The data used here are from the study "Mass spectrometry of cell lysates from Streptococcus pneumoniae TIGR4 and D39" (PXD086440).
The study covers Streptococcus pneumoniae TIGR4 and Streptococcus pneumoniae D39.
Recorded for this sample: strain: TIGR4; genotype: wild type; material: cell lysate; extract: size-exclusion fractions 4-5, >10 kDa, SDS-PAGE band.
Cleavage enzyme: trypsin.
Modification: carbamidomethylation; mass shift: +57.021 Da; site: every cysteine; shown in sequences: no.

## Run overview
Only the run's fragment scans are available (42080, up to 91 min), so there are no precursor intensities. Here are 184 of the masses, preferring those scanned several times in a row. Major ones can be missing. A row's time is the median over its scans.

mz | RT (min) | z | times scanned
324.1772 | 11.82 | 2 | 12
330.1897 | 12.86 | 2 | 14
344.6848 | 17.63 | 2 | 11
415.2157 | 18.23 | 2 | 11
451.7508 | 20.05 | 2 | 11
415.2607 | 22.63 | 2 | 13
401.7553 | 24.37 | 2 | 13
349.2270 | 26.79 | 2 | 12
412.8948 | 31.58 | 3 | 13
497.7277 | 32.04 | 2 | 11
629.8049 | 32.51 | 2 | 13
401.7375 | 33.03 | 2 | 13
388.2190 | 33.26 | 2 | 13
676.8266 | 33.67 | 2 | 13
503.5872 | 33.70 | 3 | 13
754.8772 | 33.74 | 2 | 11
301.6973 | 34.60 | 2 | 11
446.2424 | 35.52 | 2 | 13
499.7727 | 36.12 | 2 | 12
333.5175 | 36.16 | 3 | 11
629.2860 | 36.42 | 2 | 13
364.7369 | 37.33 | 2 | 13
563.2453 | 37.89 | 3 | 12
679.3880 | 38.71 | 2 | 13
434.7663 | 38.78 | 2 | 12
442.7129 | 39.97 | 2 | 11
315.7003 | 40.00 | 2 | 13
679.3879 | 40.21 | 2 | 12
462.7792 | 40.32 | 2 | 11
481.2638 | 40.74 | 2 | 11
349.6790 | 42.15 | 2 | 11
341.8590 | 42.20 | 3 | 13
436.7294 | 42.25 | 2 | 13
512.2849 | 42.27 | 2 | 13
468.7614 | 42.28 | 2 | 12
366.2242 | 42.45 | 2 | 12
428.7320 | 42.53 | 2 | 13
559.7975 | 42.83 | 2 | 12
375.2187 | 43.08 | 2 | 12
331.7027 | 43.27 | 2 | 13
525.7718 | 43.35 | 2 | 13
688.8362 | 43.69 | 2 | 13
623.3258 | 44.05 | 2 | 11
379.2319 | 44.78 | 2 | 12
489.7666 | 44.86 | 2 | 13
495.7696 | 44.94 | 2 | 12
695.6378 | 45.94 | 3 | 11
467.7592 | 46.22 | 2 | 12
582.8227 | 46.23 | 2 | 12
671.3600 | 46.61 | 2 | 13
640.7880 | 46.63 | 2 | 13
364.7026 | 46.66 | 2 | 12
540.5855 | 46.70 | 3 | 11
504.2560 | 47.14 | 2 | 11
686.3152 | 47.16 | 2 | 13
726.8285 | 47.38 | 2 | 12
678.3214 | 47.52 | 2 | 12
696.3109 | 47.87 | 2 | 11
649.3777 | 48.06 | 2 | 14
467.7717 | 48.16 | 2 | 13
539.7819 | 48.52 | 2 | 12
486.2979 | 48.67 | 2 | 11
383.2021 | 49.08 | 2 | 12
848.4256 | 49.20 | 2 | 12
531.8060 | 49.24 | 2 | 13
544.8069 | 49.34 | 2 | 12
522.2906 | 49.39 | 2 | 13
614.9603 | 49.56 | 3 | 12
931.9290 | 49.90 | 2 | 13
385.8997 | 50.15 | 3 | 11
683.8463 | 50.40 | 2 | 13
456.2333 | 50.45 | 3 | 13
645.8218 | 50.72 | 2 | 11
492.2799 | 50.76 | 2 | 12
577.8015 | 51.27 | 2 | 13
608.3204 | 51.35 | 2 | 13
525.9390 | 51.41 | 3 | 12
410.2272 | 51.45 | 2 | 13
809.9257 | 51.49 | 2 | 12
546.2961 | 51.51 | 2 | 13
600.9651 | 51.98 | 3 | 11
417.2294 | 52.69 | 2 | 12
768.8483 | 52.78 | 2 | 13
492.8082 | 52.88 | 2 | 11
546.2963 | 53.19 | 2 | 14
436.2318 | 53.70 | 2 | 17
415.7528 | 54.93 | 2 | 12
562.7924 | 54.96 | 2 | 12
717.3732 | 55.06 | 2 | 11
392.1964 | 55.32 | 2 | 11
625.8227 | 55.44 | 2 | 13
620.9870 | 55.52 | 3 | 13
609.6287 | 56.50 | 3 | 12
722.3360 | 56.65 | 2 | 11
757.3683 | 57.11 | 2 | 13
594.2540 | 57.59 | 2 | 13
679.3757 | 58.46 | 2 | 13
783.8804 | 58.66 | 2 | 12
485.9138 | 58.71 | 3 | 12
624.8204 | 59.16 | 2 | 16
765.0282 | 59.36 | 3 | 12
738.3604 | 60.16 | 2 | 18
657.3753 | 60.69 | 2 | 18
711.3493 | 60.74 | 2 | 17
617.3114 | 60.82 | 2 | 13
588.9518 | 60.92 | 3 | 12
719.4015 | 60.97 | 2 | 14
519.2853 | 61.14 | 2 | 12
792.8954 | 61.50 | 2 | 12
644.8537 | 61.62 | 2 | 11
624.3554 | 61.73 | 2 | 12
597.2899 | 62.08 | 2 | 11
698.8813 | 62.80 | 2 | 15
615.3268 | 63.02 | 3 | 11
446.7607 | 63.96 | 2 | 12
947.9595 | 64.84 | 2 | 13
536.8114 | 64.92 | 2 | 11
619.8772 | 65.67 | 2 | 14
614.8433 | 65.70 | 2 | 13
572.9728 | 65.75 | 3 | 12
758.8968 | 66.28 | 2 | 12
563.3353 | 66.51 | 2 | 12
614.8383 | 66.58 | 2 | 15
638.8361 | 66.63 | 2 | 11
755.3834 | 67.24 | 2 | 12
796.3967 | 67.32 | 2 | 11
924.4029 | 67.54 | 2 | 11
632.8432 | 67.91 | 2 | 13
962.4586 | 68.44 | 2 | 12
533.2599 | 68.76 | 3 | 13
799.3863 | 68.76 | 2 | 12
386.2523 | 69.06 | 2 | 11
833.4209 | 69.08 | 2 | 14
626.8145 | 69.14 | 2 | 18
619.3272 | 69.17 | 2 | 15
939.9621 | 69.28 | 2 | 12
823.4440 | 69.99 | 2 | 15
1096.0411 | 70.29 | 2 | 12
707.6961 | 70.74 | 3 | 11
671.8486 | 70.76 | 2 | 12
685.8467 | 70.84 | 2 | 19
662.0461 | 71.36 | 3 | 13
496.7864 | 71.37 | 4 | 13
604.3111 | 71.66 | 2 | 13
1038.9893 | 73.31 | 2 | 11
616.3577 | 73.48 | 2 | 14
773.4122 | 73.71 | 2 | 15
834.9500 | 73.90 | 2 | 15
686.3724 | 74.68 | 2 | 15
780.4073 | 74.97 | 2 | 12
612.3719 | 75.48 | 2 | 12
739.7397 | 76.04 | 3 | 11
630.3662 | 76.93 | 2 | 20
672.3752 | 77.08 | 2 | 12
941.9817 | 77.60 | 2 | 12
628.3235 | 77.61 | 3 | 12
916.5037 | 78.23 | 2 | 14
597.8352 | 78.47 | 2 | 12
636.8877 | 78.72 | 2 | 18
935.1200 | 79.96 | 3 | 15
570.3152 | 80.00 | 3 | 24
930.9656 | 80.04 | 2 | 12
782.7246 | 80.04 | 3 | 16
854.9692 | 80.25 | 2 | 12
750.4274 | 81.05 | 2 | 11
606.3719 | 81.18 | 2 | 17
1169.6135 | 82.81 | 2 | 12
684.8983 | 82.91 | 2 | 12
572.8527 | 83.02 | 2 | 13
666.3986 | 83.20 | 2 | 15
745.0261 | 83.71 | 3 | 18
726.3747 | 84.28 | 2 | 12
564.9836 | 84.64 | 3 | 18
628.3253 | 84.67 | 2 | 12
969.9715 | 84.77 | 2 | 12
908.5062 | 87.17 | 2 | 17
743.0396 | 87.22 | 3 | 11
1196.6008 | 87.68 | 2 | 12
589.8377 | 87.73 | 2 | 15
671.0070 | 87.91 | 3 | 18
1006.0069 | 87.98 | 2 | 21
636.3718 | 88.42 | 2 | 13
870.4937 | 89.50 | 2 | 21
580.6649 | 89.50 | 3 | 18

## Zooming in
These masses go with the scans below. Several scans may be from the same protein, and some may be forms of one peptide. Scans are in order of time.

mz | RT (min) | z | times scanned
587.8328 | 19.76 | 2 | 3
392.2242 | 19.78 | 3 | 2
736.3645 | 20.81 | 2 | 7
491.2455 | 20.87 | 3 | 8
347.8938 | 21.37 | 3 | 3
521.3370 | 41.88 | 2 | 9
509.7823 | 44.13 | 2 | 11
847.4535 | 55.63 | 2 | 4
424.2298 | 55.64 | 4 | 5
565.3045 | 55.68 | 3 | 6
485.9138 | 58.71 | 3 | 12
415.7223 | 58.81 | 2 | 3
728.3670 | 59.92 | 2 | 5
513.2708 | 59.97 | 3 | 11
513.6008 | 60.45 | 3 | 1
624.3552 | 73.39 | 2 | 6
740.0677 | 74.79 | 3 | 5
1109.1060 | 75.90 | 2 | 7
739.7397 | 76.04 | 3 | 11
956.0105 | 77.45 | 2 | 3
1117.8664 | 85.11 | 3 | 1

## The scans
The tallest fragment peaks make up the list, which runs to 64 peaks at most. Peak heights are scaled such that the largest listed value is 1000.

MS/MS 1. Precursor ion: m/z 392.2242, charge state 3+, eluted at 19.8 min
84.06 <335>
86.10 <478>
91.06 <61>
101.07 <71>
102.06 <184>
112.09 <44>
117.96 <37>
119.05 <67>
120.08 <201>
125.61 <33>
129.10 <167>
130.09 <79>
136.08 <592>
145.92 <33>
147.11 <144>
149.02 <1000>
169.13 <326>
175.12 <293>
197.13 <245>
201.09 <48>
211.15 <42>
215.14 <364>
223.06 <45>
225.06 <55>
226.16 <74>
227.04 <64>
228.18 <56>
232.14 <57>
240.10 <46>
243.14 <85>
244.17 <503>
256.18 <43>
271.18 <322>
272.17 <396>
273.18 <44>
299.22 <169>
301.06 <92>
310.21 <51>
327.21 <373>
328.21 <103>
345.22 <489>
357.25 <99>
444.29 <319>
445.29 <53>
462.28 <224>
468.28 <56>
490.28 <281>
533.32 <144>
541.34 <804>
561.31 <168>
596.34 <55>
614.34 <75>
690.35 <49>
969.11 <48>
Matched peaks: 147.11 y1; 244.17 y2; 357.25 y3; 614.34 y5; 327.21 b3; 490.28 b4; 561.31 b5; 690.35 b6; 129.10 y1-H2O; 130.09 y1-NH3; 226.16 y2-H2O; 468.28 y4-NH3; 596.34 y5-H2O; 120.08 b2-NH3(2+); 228.18 a2; 299.22 a3; 462.28 a4; 533.32 a5; 86.10 immonium L/I; 101.07 immonium Q; 102.06 immonium E; 112.09 immonium R-NH3; 136.08 immonium Y
Likeliest peptide: RVAYAEQLPK
Probability correct: 0.99
Source protein: Pyruvate oxidase (spxB, Q54970)

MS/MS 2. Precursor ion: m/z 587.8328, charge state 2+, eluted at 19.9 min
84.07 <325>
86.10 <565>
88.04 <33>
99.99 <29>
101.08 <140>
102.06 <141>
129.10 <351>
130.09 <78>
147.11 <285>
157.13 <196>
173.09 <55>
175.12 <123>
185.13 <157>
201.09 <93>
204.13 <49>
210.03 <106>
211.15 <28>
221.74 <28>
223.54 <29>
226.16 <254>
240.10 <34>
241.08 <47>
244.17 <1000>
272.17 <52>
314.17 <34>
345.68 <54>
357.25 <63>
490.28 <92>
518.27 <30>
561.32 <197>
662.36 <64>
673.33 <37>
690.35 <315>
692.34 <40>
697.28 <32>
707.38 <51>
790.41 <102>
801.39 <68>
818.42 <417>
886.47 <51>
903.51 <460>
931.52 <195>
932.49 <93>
The same neutral mass as scan 1, in a different charge state and at about the same time. The peaks in common include that scan's b4, b5, b6, y1, y2 and y3.
Matched peaks: 147.11 y1; 244.17 y2; 357.25 y3; 490.28 b4; 561.32 b5; 690.35 b6; 345.68 b6(2+); 818.42 b7; 130.09 y1-NH3; 226.16 y2-H2O; 673.33 b6-NH3; 801.39 b7-NH3; 662.36 a6; 173.09 AE-CO internal; 201.09 AE internal; 86.10 immonium L/I; 102.06 immonium E
Likeliest peptide: RVAYAEQLPK
Probability correct: 0.99
Source protein: Pyruvate oxidase (spxB, Q54970)

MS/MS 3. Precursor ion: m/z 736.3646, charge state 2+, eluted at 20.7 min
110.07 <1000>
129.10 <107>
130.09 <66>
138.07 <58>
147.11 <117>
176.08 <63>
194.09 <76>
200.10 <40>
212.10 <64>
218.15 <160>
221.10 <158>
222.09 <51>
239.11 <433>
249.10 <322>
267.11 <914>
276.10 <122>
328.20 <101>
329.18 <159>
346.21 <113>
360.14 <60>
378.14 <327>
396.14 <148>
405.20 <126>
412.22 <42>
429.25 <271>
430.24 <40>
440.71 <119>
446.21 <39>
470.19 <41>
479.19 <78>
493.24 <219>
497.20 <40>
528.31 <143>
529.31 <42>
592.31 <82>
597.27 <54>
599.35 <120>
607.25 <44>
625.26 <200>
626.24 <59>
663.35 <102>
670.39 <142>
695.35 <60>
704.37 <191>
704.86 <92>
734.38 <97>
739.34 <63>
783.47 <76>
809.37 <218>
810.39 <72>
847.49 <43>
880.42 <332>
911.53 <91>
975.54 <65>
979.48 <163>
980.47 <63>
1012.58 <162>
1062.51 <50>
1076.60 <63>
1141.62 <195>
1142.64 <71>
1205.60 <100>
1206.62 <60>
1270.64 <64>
Matched peaks: 147.11 y1; 218.15 y2; 346.21 y3; 493.24 y4; 592.31 y5; 663.35 y6; 734.38 y7; 975.54 y10; 1076.60 y11; 1205.60 y12; 267.11 b2; 396.14 b3; 497.20 b4; 625.26 b6; 809.37 b8; 405.20 b8(2+); 880.42 b9; 440.71 b9(2+); 979.48 b10; 129.10 y1-H2O; 130.09 y1-NH3; 328.20 y3-H2O; 329.18 y3-NH3; 528.31 y5-CH4SO; 599.35 y6-CH4SO; 670.39 y7-CH4SO; 783.47 y8-CH4SO; 911.53 y10-CH4SO; 1012.58 y11-CH4SO; 1141.62 y12-CH4SO; 249.10 b2-H2O; 378.14 b3-H2O; 479.19 b4-H2O; 607.25 b6-H2O; 239.11 a2; 704.37 precursor-CH4SO(2+); 200.10 QA internal; 276.10 M[Oxidation]Q internal; 110.07 immonium H
Likeliest peptide: HEETGALAAVM[Oxidation]QAK
Probability correct: 0.99
Source protein: Pyruvate oxidase (spxB, Q54970)

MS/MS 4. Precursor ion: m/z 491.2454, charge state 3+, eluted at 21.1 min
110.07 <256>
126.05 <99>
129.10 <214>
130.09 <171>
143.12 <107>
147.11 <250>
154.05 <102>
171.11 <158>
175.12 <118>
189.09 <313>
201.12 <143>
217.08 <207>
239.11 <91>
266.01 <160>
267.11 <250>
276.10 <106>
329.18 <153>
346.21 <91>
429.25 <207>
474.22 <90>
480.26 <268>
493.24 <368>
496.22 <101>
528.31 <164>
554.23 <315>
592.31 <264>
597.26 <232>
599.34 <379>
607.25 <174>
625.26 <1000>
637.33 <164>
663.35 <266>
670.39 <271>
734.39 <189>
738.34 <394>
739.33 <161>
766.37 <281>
The same neutral mass as scan 3, in a different charge state and at about the same time. Shared peaks include that scan's b2, b6, y1, y3, y4, y5, y6 and y7.
Matched peaks: 147.11 y1; 346.21 y3; 493.24 y4; 592.31 y5; 663.35 y6; 734.39 y7; 267.11 b2; 554.23 b5; 625.26 b6; 738.34 b7; 129.10 y1-H2O; 130.09 y1-NH3; 201.12 y2-NH3; 329.18 y3-NH3; 429.25 y4-CH4SO; 528.31 y5-CH4SO; 670.39 y7-CH4SO; 607.25 b6-H2O; 239.11 a2; 143.12 AV-CO internal; 171.11 AV internal; 110.07 immonium H
Likeliest peptide: HEETGALAAVM[Oxidation]QAK
Probability correct: 0.99
Source protein: Pyruvate oxidase (spxB, Q54970)

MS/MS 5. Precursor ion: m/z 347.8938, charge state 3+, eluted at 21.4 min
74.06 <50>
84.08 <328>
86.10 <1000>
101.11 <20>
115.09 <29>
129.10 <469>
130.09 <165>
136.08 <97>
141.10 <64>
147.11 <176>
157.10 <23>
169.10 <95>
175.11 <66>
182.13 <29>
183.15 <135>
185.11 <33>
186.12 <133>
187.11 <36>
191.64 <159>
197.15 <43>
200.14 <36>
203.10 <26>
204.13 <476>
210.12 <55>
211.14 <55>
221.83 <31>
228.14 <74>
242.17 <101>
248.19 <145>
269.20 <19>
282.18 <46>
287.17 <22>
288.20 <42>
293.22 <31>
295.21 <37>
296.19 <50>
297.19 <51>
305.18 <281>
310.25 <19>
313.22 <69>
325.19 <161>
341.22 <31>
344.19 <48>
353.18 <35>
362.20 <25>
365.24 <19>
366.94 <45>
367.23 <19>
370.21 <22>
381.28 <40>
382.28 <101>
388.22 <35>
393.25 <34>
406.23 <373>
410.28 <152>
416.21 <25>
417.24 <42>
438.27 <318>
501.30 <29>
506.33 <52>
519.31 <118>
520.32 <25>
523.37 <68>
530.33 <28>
Matched peaks: 147.11 y1; 74.06 y1(2+); 204.13 y2; 305.18 y3; 406.23 y4; 519.31 y5; 313.22 b3; 410.28 b4; 523.37 b5; 129.10 y1-H2O; 130.09 y1-NH3; 186.12 y2-H2O; 187.11 y2-NH3; 287.17 y3-H2O; 388.22 y4-H2O; 501.30 y5-H2O; 295.21 b3-H2O; 296.19 b3-NH3; 393.25 b4-NH3; 506.33 b5-NH3; 382.28 a4; 175.11 TT-CO internal; 183.15 PI-CO internal; 200.14 KA internal; 203.10 TT internal; 211.14 PI internal; 282.18 API internal; 297.19 KAP internal; 86.10 immonium L/I; 101.11 immonium K
Likeliest peptide: IKAPIITTGK
Probability correct: 0.99
Source protein: Pyruvate oxidase (spxB, Q54970)

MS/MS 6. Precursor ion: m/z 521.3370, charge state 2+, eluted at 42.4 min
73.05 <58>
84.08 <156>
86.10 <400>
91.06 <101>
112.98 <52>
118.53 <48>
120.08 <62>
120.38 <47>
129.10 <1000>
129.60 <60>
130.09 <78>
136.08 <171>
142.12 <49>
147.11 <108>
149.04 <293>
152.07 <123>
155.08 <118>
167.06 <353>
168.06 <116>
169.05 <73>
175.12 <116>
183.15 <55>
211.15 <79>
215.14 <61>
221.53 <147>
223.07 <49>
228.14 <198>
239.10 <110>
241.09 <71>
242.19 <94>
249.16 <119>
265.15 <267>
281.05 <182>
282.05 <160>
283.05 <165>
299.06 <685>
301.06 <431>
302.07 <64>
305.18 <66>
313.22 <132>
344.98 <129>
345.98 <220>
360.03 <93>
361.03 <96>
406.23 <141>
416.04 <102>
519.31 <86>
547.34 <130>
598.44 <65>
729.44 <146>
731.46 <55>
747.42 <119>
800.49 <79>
Same neutral mass as scan 5, at another charge, but 21 min later. Recurring here: scan 5's b3, y1, y3, y4 and y5.
Matched peaks: 147.11 y1; 305.18 y3; 406.23 y4; 519.31 y5; 729.44 y7; 800.49 y8; 242.19 b2; 313.22 b3; 129.10 y1-H2O; 130.09 y1-NH3; 84.08 immonium K-NH3; 86.10 immonium L/I
Likeliest peptide: IKAPIITTGK
Probability correct: 0.99
Source protein: Pyruvate oxidase (spxB, Q54970)

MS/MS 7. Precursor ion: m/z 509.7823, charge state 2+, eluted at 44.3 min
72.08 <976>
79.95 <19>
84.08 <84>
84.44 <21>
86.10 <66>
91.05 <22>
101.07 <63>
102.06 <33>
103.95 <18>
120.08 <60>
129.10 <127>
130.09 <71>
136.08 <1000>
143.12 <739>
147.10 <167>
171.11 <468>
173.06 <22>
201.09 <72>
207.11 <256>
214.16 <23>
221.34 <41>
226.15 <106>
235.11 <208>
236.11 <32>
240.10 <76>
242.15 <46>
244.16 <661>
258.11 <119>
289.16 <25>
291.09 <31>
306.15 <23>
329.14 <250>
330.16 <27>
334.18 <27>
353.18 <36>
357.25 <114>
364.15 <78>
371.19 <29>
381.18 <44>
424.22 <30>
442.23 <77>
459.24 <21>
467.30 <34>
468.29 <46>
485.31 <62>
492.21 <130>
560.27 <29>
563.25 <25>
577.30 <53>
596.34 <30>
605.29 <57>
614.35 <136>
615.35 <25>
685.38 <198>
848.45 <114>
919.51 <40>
Against scan 1, the neutral mass is about 156.10 Da lighter. The peaks in common include scan 1's y2, y3 and y5. Moved by the same mass: that scan's b3 to 171.11 (b2 here), b4 to 334.18 (b3 here).
Matched peaks: 244.16 y2; 357.25 y3; 485.31 y4; 614.35 y5; 685.38 y6; 848.45 y7; 919.51 y8; 171.11 b2; 334.18 b3; 130.09 y1-NH3; 226.15 y2-H2O; 467.30 y4-H2O; 468.29 y4-NH3; 596.34 y5-H2O; 143.12 a2; 201.09 AE internal; 207.11 AY-CO internal; 214.16 QL-CO internal; 235.11 AY internal; 240.10 EQ-H2O internal; 242.15 QL internal; 258.11 EQ internal; 306.15 AYA internal; 364.15 YAE internal; 442.23 AEQL internal; 492.21 YAEQ internal; 72.08 immonium V; 84.08 immonium K-NH3; 86.10 immonium L/I; 101.07 immonium Q; 102.06 immonium E; 136.08 immonium Y; 236.11 AY internal isotope
Likeliest peptide: VAYAEQLPK
Probability correct: 0.99
Source protein: Pyruvate oxidase (spxB, Q54970)

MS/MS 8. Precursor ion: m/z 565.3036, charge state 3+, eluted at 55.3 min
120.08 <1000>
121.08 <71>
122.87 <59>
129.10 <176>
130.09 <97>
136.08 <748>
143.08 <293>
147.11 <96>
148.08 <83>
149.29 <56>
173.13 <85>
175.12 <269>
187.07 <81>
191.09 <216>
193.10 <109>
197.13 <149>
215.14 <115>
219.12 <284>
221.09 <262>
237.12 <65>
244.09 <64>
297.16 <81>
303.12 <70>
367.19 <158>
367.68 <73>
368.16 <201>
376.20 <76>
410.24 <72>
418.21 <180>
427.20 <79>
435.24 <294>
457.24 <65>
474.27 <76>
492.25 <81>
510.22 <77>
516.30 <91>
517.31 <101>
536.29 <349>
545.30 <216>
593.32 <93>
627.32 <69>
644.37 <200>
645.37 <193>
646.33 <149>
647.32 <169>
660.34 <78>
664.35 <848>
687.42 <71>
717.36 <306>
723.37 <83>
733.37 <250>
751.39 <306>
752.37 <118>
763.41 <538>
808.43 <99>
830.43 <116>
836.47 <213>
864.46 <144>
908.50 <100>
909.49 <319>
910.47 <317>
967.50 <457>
Matched peaks: 147.11 y1; 474.27 y5; 545.30 y6; 660.34 y7; 717.36 y8; 830.43 y9; 593.32 b5; 297.16 b5(2+); 664.35 b6; 751.39 b7; 864.46 b8; 129.10 y1-H2O; 130.09 y1-NH3; 457.24 y5-NH3; 646.33 b6-H2O; 647.32 b6-NH3; 733.37 b7-H2O; 367.19 b7-H2O(2+); 367.68 b7-NH3(2+); 836.47 a8
Likeliest peptide: RHALDASILGDAGQAAK
Probability correct: 0.99
Source protein: Pyruvate oxidase (spxB, Q54970)
Probably co-isolated: YGFVQTPYR/2 at m/z 565.79, with 175.12 y1; 221.09 b2; 368.16 b3; 435.24 y3; 536.29 y4; 763.41 y6; 967.50 y8

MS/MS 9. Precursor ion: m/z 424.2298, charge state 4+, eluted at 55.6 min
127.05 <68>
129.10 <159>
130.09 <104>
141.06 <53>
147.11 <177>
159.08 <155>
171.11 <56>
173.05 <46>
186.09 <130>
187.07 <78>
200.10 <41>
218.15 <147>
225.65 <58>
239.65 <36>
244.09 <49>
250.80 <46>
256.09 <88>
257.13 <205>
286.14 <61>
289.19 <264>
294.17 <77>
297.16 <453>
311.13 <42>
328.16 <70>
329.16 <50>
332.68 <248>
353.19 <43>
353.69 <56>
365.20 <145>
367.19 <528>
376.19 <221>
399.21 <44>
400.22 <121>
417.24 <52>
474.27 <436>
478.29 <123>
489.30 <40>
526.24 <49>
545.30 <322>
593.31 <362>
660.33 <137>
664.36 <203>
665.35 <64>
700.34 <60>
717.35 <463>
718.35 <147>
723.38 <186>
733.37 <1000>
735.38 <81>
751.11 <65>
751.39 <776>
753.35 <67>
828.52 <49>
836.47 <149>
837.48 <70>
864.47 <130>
Same neutral mass as scan 8, in a different charge state and at about the same time. The peaks in common include that scan's b6, b7, b8, y1, y5, y6, y7 and y8.
Matched peaks: 147.11 y1; 218.15 y2; 289.19 y3; 417.24 y4; 474.27 y5; 545.30 y6; 660.33 y7; 717.35 y8; 665.35 y14(2+); 294.17 b2; 365.20 b3; 478.29 b4; 239.65 b4(2+); 593.31 b5; 297.16 b5(2+); 664.36 b6; 332.68 b6(2+); 751.39 b7; 376.19 b7(2+); 864.47 b8; 129.10 y1-H2O; 130.09 y1-NH3; 400.22 y4-NH3; 733.37 b7-H2O; 367.19 b7-H2O(2+); 141.06 AS-H2O internal; 159.08 AS internal; 171.11 LG internal; 173.05 GD internal; 186.09 GQ internal; 187.07 DA internal; 244.09 GDA internal; 257.13 AGQ internal; 328.16 AGQA internal
Likeliest peptide: RHALDASILGDAGQAAK
Probability correct: 0.99
Source protein: Pyruvate oxidase (spxB, Q54970)

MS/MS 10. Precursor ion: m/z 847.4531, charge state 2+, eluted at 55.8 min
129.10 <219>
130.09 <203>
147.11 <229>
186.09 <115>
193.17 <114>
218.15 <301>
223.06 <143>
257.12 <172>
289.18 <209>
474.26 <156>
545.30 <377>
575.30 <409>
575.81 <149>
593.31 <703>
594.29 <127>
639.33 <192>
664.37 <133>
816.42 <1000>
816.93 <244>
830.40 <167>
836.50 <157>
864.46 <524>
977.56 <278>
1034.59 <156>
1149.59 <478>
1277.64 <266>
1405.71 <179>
The same neutral mass as scan 9, in a different charge state and at about the same time. The peaks in common include scan 9's b5, b8, y1, y2, y3, y5 and y6.
Matched peaks: 147.11 y1; 218.15 y2; 289.18 y3; 474.26 y5; 545.30 y6; 593.31 b5; 864.46 b8; 977.56 b9; 1034.59 b10; 1149.59 b11; 575.30 b11(2+); 1277.64 b13; 639.33 b13(2+); 1405.71 b14; 129.10 y1-H2O; 130.09 y1-NH3; 186.09 GQ internal; 257.12 AGQ internal
Likeliest peptide: RHALDASILGDAGQAAK
Probability correct: 0.99
Source protein: Pyruvate oxidase (spxB, Q54970)

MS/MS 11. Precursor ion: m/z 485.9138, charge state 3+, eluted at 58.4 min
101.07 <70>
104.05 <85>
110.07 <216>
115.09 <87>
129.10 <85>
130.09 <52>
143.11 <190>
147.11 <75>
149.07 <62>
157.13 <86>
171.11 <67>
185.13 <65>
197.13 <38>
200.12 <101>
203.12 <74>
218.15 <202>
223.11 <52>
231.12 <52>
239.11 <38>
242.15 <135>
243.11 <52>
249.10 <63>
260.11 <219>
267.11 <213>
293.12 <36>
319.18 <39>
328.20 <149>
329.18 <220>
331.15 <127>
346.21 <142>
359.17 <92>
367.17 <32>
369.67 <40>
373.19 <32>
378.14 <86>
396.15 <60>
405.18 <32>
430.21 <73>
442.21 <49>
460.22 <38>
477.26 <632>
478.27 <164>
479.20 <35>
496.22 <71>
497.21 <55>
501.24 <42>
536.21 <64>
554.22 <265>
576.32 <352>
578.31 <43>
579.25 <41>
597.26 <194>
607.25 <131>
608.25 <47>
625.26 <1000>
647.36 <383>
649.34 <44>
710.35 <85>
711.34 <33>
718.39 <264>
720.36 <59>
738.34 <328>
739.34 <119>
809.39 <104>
Compared with scan 4, this peptide measures about 15.99 Da lighter. Recurring here: that scan's b2, b5, b6, b7, y1 and y3. Moved by the same mass: scan 4's y4 to 477.26, y5 to 576.32, y6 to 647.36, y7 to 718.39.
Matched peaks: 147.11 y1; 218.15 y2; 346.21 y3; 477.26 y4; 576.32 y5; 647.36 y6; 718.39 y7; 267.11 b2; 396.15 b3; 497.21 b4; 249.10 b4(2+); 554.22 b5; 625.26 b6; 738.34 b7; 369.67 b7(2+); 809.39 b8; 129.10 y1-H2O; 130.09 y1-NH3; 328.20 y3-H2O; 329.18 y3-NH3; 460.22 y4-NH3; 378.14 b3-H2O; 536.21 b5-H2O; 607.25 b6-H2O; 239.11 a2; 597.26 a6; 710.35 a7; 157.13 AL-CO internal; 171.11 AV internal; 185.13 AL internal; 203.12 VM-CO internal; 231.12 VM internal; 242.15 GAL internal; 260.11 MQ internal; 331.15 MQA internal; 359.17 VMQ internal; 373.19 AAVM internal; 101.07 immonium Q; 104.05 immonium M; 110.07 immonium H
Likeliest peptide: HEETGALAAVMQAK
Probability correct: 0.99
Source protein: Pyruvate oxidase (spxB, Q54970)

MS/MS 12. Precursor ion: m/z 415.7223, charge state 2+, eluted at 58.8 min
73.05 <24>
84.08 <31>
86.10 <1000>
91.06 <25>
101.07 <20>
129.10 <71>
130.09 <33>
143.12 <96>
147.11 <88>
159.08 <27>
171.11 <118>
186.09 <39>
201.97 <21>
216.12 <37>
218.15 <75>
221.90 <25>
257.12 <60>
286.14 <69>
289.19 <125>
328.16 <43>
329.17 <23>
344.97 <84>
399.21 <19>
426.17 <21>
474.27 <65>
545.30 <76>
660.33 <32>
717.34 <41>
Relative to scan 8, this peptide measures about 863.46 Da lighter. Shared peaks include that scan's y1, y5, y6, y7 and y8.
Matched peaks: 147.11 y1; 218.15 y2; 289.19 y3; 474.27 y5; 545.30 y6; 660.33 y7; 717.34 y8; 171.11 b2; 286.14 b3; 129.10 y1-H2O; 130.09 y1-NH3; 143.12 a2; 186.09 GQ internal; 257.12 AGQ internal; 328.16 AGQA internal; 84.08 immonium K-NH3; 86.10 immonium L/I; 101.07 immonium Q
Likeliest peptide: LGDAGQAAK
Probability correct: 0.99
Source protein: Pyruvate oxidase (spxB, Q54970)

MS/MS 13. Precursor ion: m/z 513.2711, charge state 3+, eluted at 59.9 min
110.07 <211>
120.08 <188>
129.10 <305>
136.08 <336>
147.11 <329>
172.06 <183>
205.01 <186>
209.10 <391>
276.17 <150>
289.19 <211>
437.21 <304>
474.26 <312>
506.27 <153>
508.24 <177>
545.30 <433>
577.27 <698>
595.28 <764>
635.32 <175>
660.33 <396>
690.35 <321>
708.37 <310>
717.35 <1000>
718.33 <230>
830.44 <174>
Compared with scan 8, this peptide measures about 156.10 Da lighter. Recurring here: that scan's y1, y5, y6, y7, y8 and y9. Moved by the same mass: scan 8's b5 to 437.21 (b4 here), b6 to 508.24 (b5 here), b7 to 595.28 (b6 here), b8 to 708.37 (b7 here).
Matched peaks: 147.11 y1; 289.19 y3; 474.26 y5; 545.30 y6; 660.33 y7; 717.35 y8; 830.44 y9; 209.10 b2; 437.21 b4; 508.24 b5; 595.28 b6; 708.37 b7; 129.10 y1-H2O; 577.27 b6-H2O; 690.35 b7-H2O; 110.07 immonium H
Likeliest peptide: HALDASILGDAGQAAK
Probability correct: 0.99
Source protein: Pyruvate oxidase (spxB, Q54970)

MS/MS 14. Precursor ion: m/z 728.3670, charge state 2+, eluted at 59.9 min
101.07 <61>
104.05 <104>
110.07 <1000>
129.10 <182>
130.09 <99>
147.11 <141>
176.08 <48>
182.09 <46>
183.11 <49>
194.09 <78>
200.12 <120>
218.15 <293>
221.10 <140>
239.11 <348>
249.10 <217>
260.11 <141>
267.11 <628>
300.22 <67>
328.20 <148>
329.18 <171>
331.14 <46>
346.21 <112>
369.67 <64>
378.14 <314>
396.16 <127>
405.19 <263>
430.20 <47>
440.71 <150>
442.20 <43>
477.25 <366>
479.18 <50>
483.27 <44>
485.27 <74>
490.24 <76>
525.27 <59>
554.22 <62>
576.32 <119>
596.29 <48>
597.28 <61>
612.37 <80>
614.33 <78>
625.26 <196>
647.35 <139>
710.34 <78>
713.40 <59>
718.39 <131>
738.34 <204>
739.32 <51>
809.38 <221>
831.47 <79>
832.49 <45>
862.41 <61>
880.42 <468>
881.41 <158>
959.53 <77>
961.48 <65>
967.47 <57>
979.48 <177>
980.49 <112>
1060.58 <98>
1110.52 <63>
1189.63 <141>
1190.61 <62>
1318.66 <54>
Same neutral mass as scan 11, at another charge, but 2 min later. Shared peaks include that scan's b8, y1, y2, y3, y4, y5, y6 and y7.
Matched peaks: 147.11 y1; 218.15 y2; 346.21 y3; 477.25 y4; 576.32 y5; 647.35 y6; 718.39 y7; 831.47 y8; 959.53 y10; 1060.58 y11; 1189.63 y12; 1318.66 y13; 267.11 b2; 396.16 b3; 554.22 b5; 625.26 b6; 738.34 b7; 369.67 b7(2+); 809.38 b8; 405.19 b8(2+); 880.42 b9; 440.71 b9(2+); 979.48 b10; 490.24 b10(2+); 1110.52 b11; 129.10 y1-H2O; 130.09 y1-NH3; 328.20 y3-H2O; 329.18 y3-NH3; 249.10 b2-H2O; 378.14 b3-H2O; 479.18 b4-H2O; 862.41 b9-H2O; 961.48 b10-H2O; 239.11 a2; 710.34 a7; 260.11 MQ internal; 331.14 MQA internal; 101.07 immonium Q; 104.05 immonium M; 110.07 immonium H
Likeliest peptide: HEETGALAAVMQAK
Probability correct: 0.99
Source protein: Pyruvate oxidase (spxB, Q54970)

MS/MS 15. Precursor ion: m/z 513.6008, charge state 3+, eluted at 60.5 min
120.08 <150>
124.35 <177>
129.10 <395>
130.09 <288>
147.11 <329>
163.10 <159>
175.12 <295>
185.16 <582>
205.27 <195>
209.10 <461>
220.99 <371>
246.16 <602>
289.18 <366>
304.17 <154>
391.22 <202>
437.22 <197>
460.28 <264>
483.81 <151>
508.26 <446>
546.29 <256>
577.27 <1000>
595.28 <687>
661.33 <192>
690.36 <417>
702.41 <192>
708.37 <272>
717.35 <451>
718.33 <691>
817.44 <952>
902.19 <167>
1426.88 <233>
Relative to scan 13, this peptide measures about 0.99 Da heavier. Recurring here: that scan's b2, b4, b5, b6, b7, y1 and y3. Moved by the same mass: that scan's y6 to 546.29, y7 to 661.33, y8 to 718.33.
Matched peaks: 147.11 y1; 289.18 y3; 546.29 y6; 661.33 y7; 718.33 y8; 209.10 b2; 437.22 b4; 508.26 b5; 595.28 b6; 708.37 b7; 129.10 y1-H2O; 130.09 y1-NH3; 304.17 b3-H2O; 577.27 b6-H2O; 690.36 b7-H2O
Likeliest peptide: HALDASILGDAGQ[Deamidated]AAK
Probability correct: 0.90
Source protein: Pyruvate oxidase (spxB, Q54970)

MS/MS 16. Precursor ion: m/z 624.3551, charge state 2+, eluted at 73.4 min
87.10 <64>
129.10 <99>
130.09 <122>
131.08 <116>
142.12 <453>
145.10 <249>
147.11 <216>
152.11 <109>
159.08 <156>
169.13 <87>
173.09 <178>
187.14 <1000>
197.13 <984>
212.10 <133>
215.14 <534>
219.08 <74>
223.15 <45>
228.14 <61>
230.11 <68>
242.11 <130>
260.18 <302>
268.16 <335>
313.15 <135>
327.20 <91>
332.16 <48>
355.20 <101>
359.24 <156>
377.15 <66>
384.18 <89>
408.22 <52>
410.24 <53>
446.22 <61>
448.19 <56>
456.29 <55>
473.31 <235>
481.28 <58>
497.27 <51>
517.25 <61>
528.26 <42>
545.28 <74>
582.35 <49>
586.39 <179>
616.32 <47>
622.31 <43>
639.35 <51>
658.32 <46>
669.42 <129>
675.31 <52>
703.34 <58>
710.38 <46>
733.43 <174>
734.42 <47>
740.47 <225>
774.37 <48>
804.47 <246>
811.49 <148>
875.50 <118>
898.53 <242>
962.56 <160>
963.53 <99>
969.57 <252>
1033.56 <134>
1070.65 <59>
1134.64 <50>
Matched peaks: 147.11 y1; 473.31 y4; 586.39 y5; 733.43 y6; 804.47 y7; 875.50 y8; 1033.56 y10; 215.14 b2; 129.10 y1-H2O; 130.09 y1-NH3; 740.47 y7-CH4SO; 898.53 y9-CH4SO; 969.57 y10-CH4SO; 197.13 b2-H2O; 268.16 b3-H2O; 355.20 b4-H2O; 497.27 b6-H2O; 187.14 a2; 131.08 AS-CO internal; 145.10 TA-CO internal; 159.08 AS internal; 173.09 TA internal; 212.10 ASA-H2O internal; 219.08 AM[Oxidation] internal; 230.11 ASA internal; 327.20 LNV internal; 332.16 AM[Oxidation]L internal; 377.15 SAAM[Oxidation] internal
Likeliest peptide: ITASAAM[Oxidation]LNVLK
Probability correct: 0.99
Source protein: Pyruvate oxidase (spxB, Q54970)

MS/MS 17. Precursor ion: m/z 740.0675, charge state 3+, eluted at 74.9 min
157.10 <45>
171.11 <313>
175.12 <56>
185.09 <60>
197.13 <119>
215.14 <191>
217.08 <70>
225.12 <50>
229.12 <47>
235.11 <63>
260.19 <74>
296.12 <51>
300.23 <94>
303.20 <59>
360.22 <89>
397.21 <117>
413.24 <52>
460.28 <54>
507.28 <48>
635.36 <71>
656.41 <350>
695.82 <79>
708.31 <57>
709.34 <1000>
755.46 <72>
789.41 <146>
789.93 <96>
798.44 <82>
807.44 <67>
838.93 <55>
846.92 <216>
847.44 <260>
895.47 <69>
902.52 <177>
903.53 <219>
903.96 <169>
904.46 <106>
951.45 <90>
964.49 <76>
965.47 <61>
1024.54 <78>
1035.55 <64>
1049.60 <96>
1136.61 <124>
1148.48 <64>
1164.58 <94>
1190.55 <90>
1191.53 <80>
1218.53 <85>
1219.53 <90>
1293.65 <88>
Matched peaks: 303.20 y3; 360.22 y4; 635.36 y7; 789.93 y15(2+); 846.92 y16(2+); 1024.54 y19(2+); 171.11 b2; 413.24 b4; 847.44 b16-H2O(2+)
Likeliest peptide: AVEILNN[Deamidated]AERPVIYAGFGGVK
Probability correct: 0.55
Alternative assignments: AVEILN[Deamidated]NAERPVIYAGFGGVK [0.20]
Source protein: Pyruvate oxidase (spxB, Q54970), if the peptide is right

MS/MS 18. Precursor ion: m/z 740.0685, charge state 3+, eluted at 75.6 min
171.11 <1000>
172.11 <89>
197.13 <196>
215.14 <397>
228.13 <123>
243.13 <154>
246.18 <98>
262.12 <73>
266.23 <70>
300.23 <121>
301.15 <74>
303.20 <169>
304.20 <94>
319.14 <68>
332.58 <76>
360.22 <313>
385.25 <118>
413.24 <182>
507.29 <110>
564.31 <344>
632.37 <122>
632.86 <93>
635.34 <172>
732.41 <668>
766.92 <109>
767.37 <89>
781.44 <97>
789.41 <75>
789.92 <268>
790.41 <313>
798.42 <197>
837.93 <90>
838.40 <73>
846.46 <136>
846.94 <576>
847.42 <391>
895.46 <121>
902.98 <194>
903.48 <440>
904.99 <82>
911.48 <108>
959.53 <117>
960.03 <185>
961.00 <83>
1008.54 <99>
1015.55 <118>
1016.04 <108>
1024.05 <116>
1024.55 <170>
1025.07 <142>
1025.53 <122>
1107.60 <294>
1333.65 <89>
Matched peaks: 246.18 y2; 303.20 y3; 360.22 y4; 507.29 y5; 564.31 y6; 798.42 y8; 632.37 y12(2+); 732.41 y14(2+); 789.92 y15(2+); 846.94 y16(2+); 903.48 y17(2+); 960.03 y18(2+); 1024.55 y19(2+); 171.11 b2; 413.24 b4; 837.93 y16-H2O(2+); 1015.55 y19-H2O(2+); 1016.04 y19-NH3(2+); 385.25 a4; 197.13 PV internal; 215.14 EI-CO internal; 243.13 EI internal; 262.12 GFG internal; 172.11 b2 isotope
Likeliest peptide: AVEILNN[Deamidated]AERPVIYAGFGGVK
Probability correct: 0.90
Alternative assignments: AVEILN[Deamidated]NAERPVIYAGFGGVK [0.05]
Source protein: Pyruvate oxidase (spxB, Q54970)

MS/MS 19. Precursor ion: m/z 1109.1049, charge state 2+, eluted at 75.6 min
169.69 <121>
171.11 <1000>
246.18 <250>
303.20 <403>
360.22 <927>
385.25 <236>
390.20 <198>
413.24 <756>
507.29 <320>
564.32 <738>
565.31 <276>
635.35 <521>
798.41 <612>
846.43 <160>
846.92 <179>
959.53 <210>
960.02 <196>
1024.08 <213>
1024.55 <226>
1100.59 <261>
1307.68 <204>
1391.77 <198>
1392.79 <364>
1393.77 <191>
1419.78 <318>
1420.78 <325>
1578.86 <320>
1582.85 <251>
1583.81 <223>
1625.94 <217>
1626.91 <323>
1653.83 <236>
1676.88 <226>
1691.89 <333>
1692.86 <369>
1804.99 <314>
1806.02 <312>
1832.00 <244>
Relative to scan 18, the neutral mass is about 0.99 Da lighter. Recurring here: scan 18's b2, b4, y2, y3, y4, y5, y6 and y8. Shifted by that mass, divided by the ion's charge: scan 18's y18(2+) to 959.53.
Matched peaks: 246.18 y2; 303.20 y3; 360.22 y4; 507.29 y5; 564.32 y6; 635.35 y7; 798.41 y8; 1392.79 y13; 1691.89 y16; 1804.99 y17; 959.53 y18(2+); 171.11 b2; 413.24 b4; 1419.78 b13; 1582.85 b14; 385.25 a4; 1100.59 precursor-NH3(2+); 1420.78 b13 isotope
Likeliest peptide: AVEILNNAERPVIYAGFGGVK
Probability correct: 0.99
Source protein: Pyruvate oxidase (spxB, Q54970)

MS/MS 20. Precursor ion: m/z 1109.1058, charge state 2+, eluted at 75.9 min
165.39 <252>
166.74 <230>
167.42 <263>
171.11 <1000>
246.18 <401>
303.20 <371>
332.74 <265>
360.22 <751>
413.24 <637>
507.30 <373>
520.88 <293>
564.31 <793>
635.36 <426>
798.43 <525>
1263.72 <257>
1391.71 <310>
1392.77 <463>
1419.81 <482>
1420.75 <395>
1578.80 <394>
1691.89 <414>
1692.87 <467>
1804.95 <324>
Same precursor as scan 19 and at about the same time. Recurring here: that scan's y3, y4, y5, y6, y7, y13, y16 and y17.
Matched peaks: 246.18 y2; 303.20 y3; 360.22 y4; 507.30 y5; 564.31 y6; 635.36 y7; 798.43 y8; 1263.72 y12; 1392.77 y13; 1691.89 y16; 1804.95 y17; 171.11 b2; 413.24 b4; 1419.81 b13
Likeliest peptide: AVEILNNAERPVIYAGFGGVK
Probability correct: 0.99
Source protein: Pyruvate oxidase (spxB, Q54970)

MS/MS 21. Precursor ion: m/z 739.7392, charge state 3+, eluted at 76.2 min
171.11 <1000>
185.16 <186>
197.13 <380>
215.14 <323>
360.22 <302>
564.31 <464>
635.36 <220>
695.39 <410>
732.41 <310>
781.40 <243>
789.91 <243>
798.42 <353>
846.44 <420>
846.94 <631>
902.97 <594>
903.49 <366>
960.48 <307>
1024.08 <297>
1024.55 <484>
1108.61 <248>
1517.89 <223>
The same neutral mass as scan 19, at another charge. Recurring here: that scan's b2, y4, y6, y7 and y8.
Matched peaks: 360.22 y4; 564.31 y6; 635.36 y7; 798.42 y8; 732.41 y14(2+); 846.44 y16(2+); 171.11 b2; 781.40 y8-NH3; 846.94 b16-H2O(2+)
Likeliest peptide: AVEILNNAERPVIYAGFGGVK
Probability correct: 0.90
Source protein: Pyruvate oxidase (spxB, Q54970)

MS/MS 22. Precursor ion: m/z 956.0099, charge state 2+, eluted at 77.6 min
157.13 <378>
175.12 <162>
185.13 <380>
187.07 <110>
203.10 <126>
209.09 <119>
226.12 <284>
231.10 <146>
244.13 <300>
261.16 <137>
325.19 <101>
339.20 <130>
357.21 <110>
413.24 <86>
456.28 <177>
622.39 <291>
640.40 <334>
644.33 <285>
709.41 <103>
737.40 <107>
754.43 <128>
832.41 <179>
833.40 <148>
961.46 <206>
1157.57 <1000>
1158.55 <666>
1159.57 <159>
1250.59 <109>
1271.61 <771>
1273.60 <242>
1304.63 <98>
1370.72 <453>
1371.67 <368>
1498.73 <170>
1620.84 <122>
Matched peaks: 175.12 y1; 644.33 y4; 832.41 y6; 961.46 y7; 1157.57 y9; 1271.61 y10; 185.13 b2; 413.24 b4; 640.40 b6; 622.39 b6-H2O; 157.13 a2; 244.13 DK internal; 456.28 LDKV internal
Likeliest peptide: AILDKVNPVESTPWWR
Probability correct: 0.99
Source protein: Pyruvate oxidase (spxB, Q54970)

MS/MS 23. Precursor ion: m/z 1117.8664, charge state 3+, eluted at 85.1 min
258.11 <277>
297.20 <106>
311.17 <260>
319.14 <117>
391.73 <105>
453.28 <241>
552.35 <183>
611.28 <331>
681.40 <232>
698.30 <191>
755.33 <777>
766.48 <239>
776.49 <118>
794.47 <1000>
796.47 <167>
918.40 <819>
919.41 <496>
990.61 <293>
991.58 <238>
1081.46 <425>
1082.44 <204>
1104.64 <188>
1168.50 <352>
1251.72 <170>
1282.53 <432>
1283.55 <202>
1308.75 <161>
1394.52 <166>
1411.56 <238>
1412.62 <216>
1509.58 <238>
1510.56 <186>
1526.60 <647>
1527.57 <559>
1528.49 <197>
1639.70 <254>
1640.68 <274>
Matched peaks: 611.28 y5; 698.30 y6; 755.33 y7; 918.40 y8; 1081.46 y9; 1168.50 y10; 1282.53 y11; 1411.56 y12; 1526.60 y13; 1639.70 y14; 453.28 b5; 552.35 b6; 681.40 b7; 794.47 b8; 990.61 b10; 1104.64 b11; 1251.72 b12; 1308.75 b13; 1509.58 y13-NH3; 766.48 a8; 258.11 QE internal; 311.17 PVN internal; 319.14 NFG internal
Likeliest peptide: KGPAVVEIPVNFGFQEIDENSYYGSGSYER
Probability correct: 0.99
Source protein: Pyruvate oxidase (spxB, Q54970)

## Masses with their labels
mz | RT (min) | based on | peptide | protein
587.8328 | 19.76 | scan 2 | RVAYAEQLPK | spxB
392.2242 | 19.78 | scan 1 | RVAYAEQLPK | spxB
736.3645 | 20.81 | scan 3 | HEETGALAAVM[Oxidation]QAK | spxB
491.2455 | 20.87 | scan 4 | HEETGALAAVM[Oxidation]QAK | spxB
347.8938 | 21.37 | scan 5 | IKAPIITTGK | spxB
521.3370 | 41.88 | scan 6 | IKAPIITTGK | spxB
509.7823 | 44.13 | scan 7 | VAYAEQLPK | spxB
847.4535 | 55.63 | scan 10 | RHALDASILGDAGQAAK | spxB
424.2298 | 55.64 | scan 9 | RHALDASILGDAGQAAK | spxB
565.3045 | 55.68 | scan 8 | RHALDASILGDAGQAAK | spxB
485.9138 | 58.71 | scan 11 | HEETGALAAVMQAK | spxB
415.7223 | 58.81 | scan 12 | LGDAGQAAK | spxB
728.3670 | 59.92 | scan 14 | HEETGALAAVMQAK | spxB
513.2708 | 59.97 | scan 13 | HALDASILGDAGQAAK | spxB
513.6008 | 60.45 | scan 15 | HALDASILGDAGQ[Deamidated]AAK | spxB
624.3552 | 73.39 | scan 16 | ITASAAM[Oxidation]LNVLK | spxB
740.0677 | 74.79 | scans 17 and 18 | AVEILNN[Deamidated]AERPVIYAGFGGVK (site uncertain) | spxB
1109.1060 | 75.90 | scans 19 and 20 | AVEILNNAERPVIYAGFGGVK | spxB
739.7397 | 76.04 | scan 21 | AVEILNNAERPVIYAGFGGVK | spxB
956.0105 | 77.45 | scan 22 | AILDKVNPVESTPWWR | spxB
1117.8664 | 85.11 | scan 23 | KGPAVVEIPVNFGFQEIDENSYYGSGSYER | spxB

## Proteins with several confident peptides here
- Scans 1, 2, 3, 4, 5, 6, 7, 8, 9, 10, 11, 12, 13, 14, 15, 16, 18, 19, 20, 21, 22 and 23: 11 peptides of Pyruvate oxidase (spxB, Q54970). These scans cover residues 6-17, 52-65, 133-142, 155-184, 199-219, 231-240 and 309-341 of its 591 residues. Scan 17 may belong here too.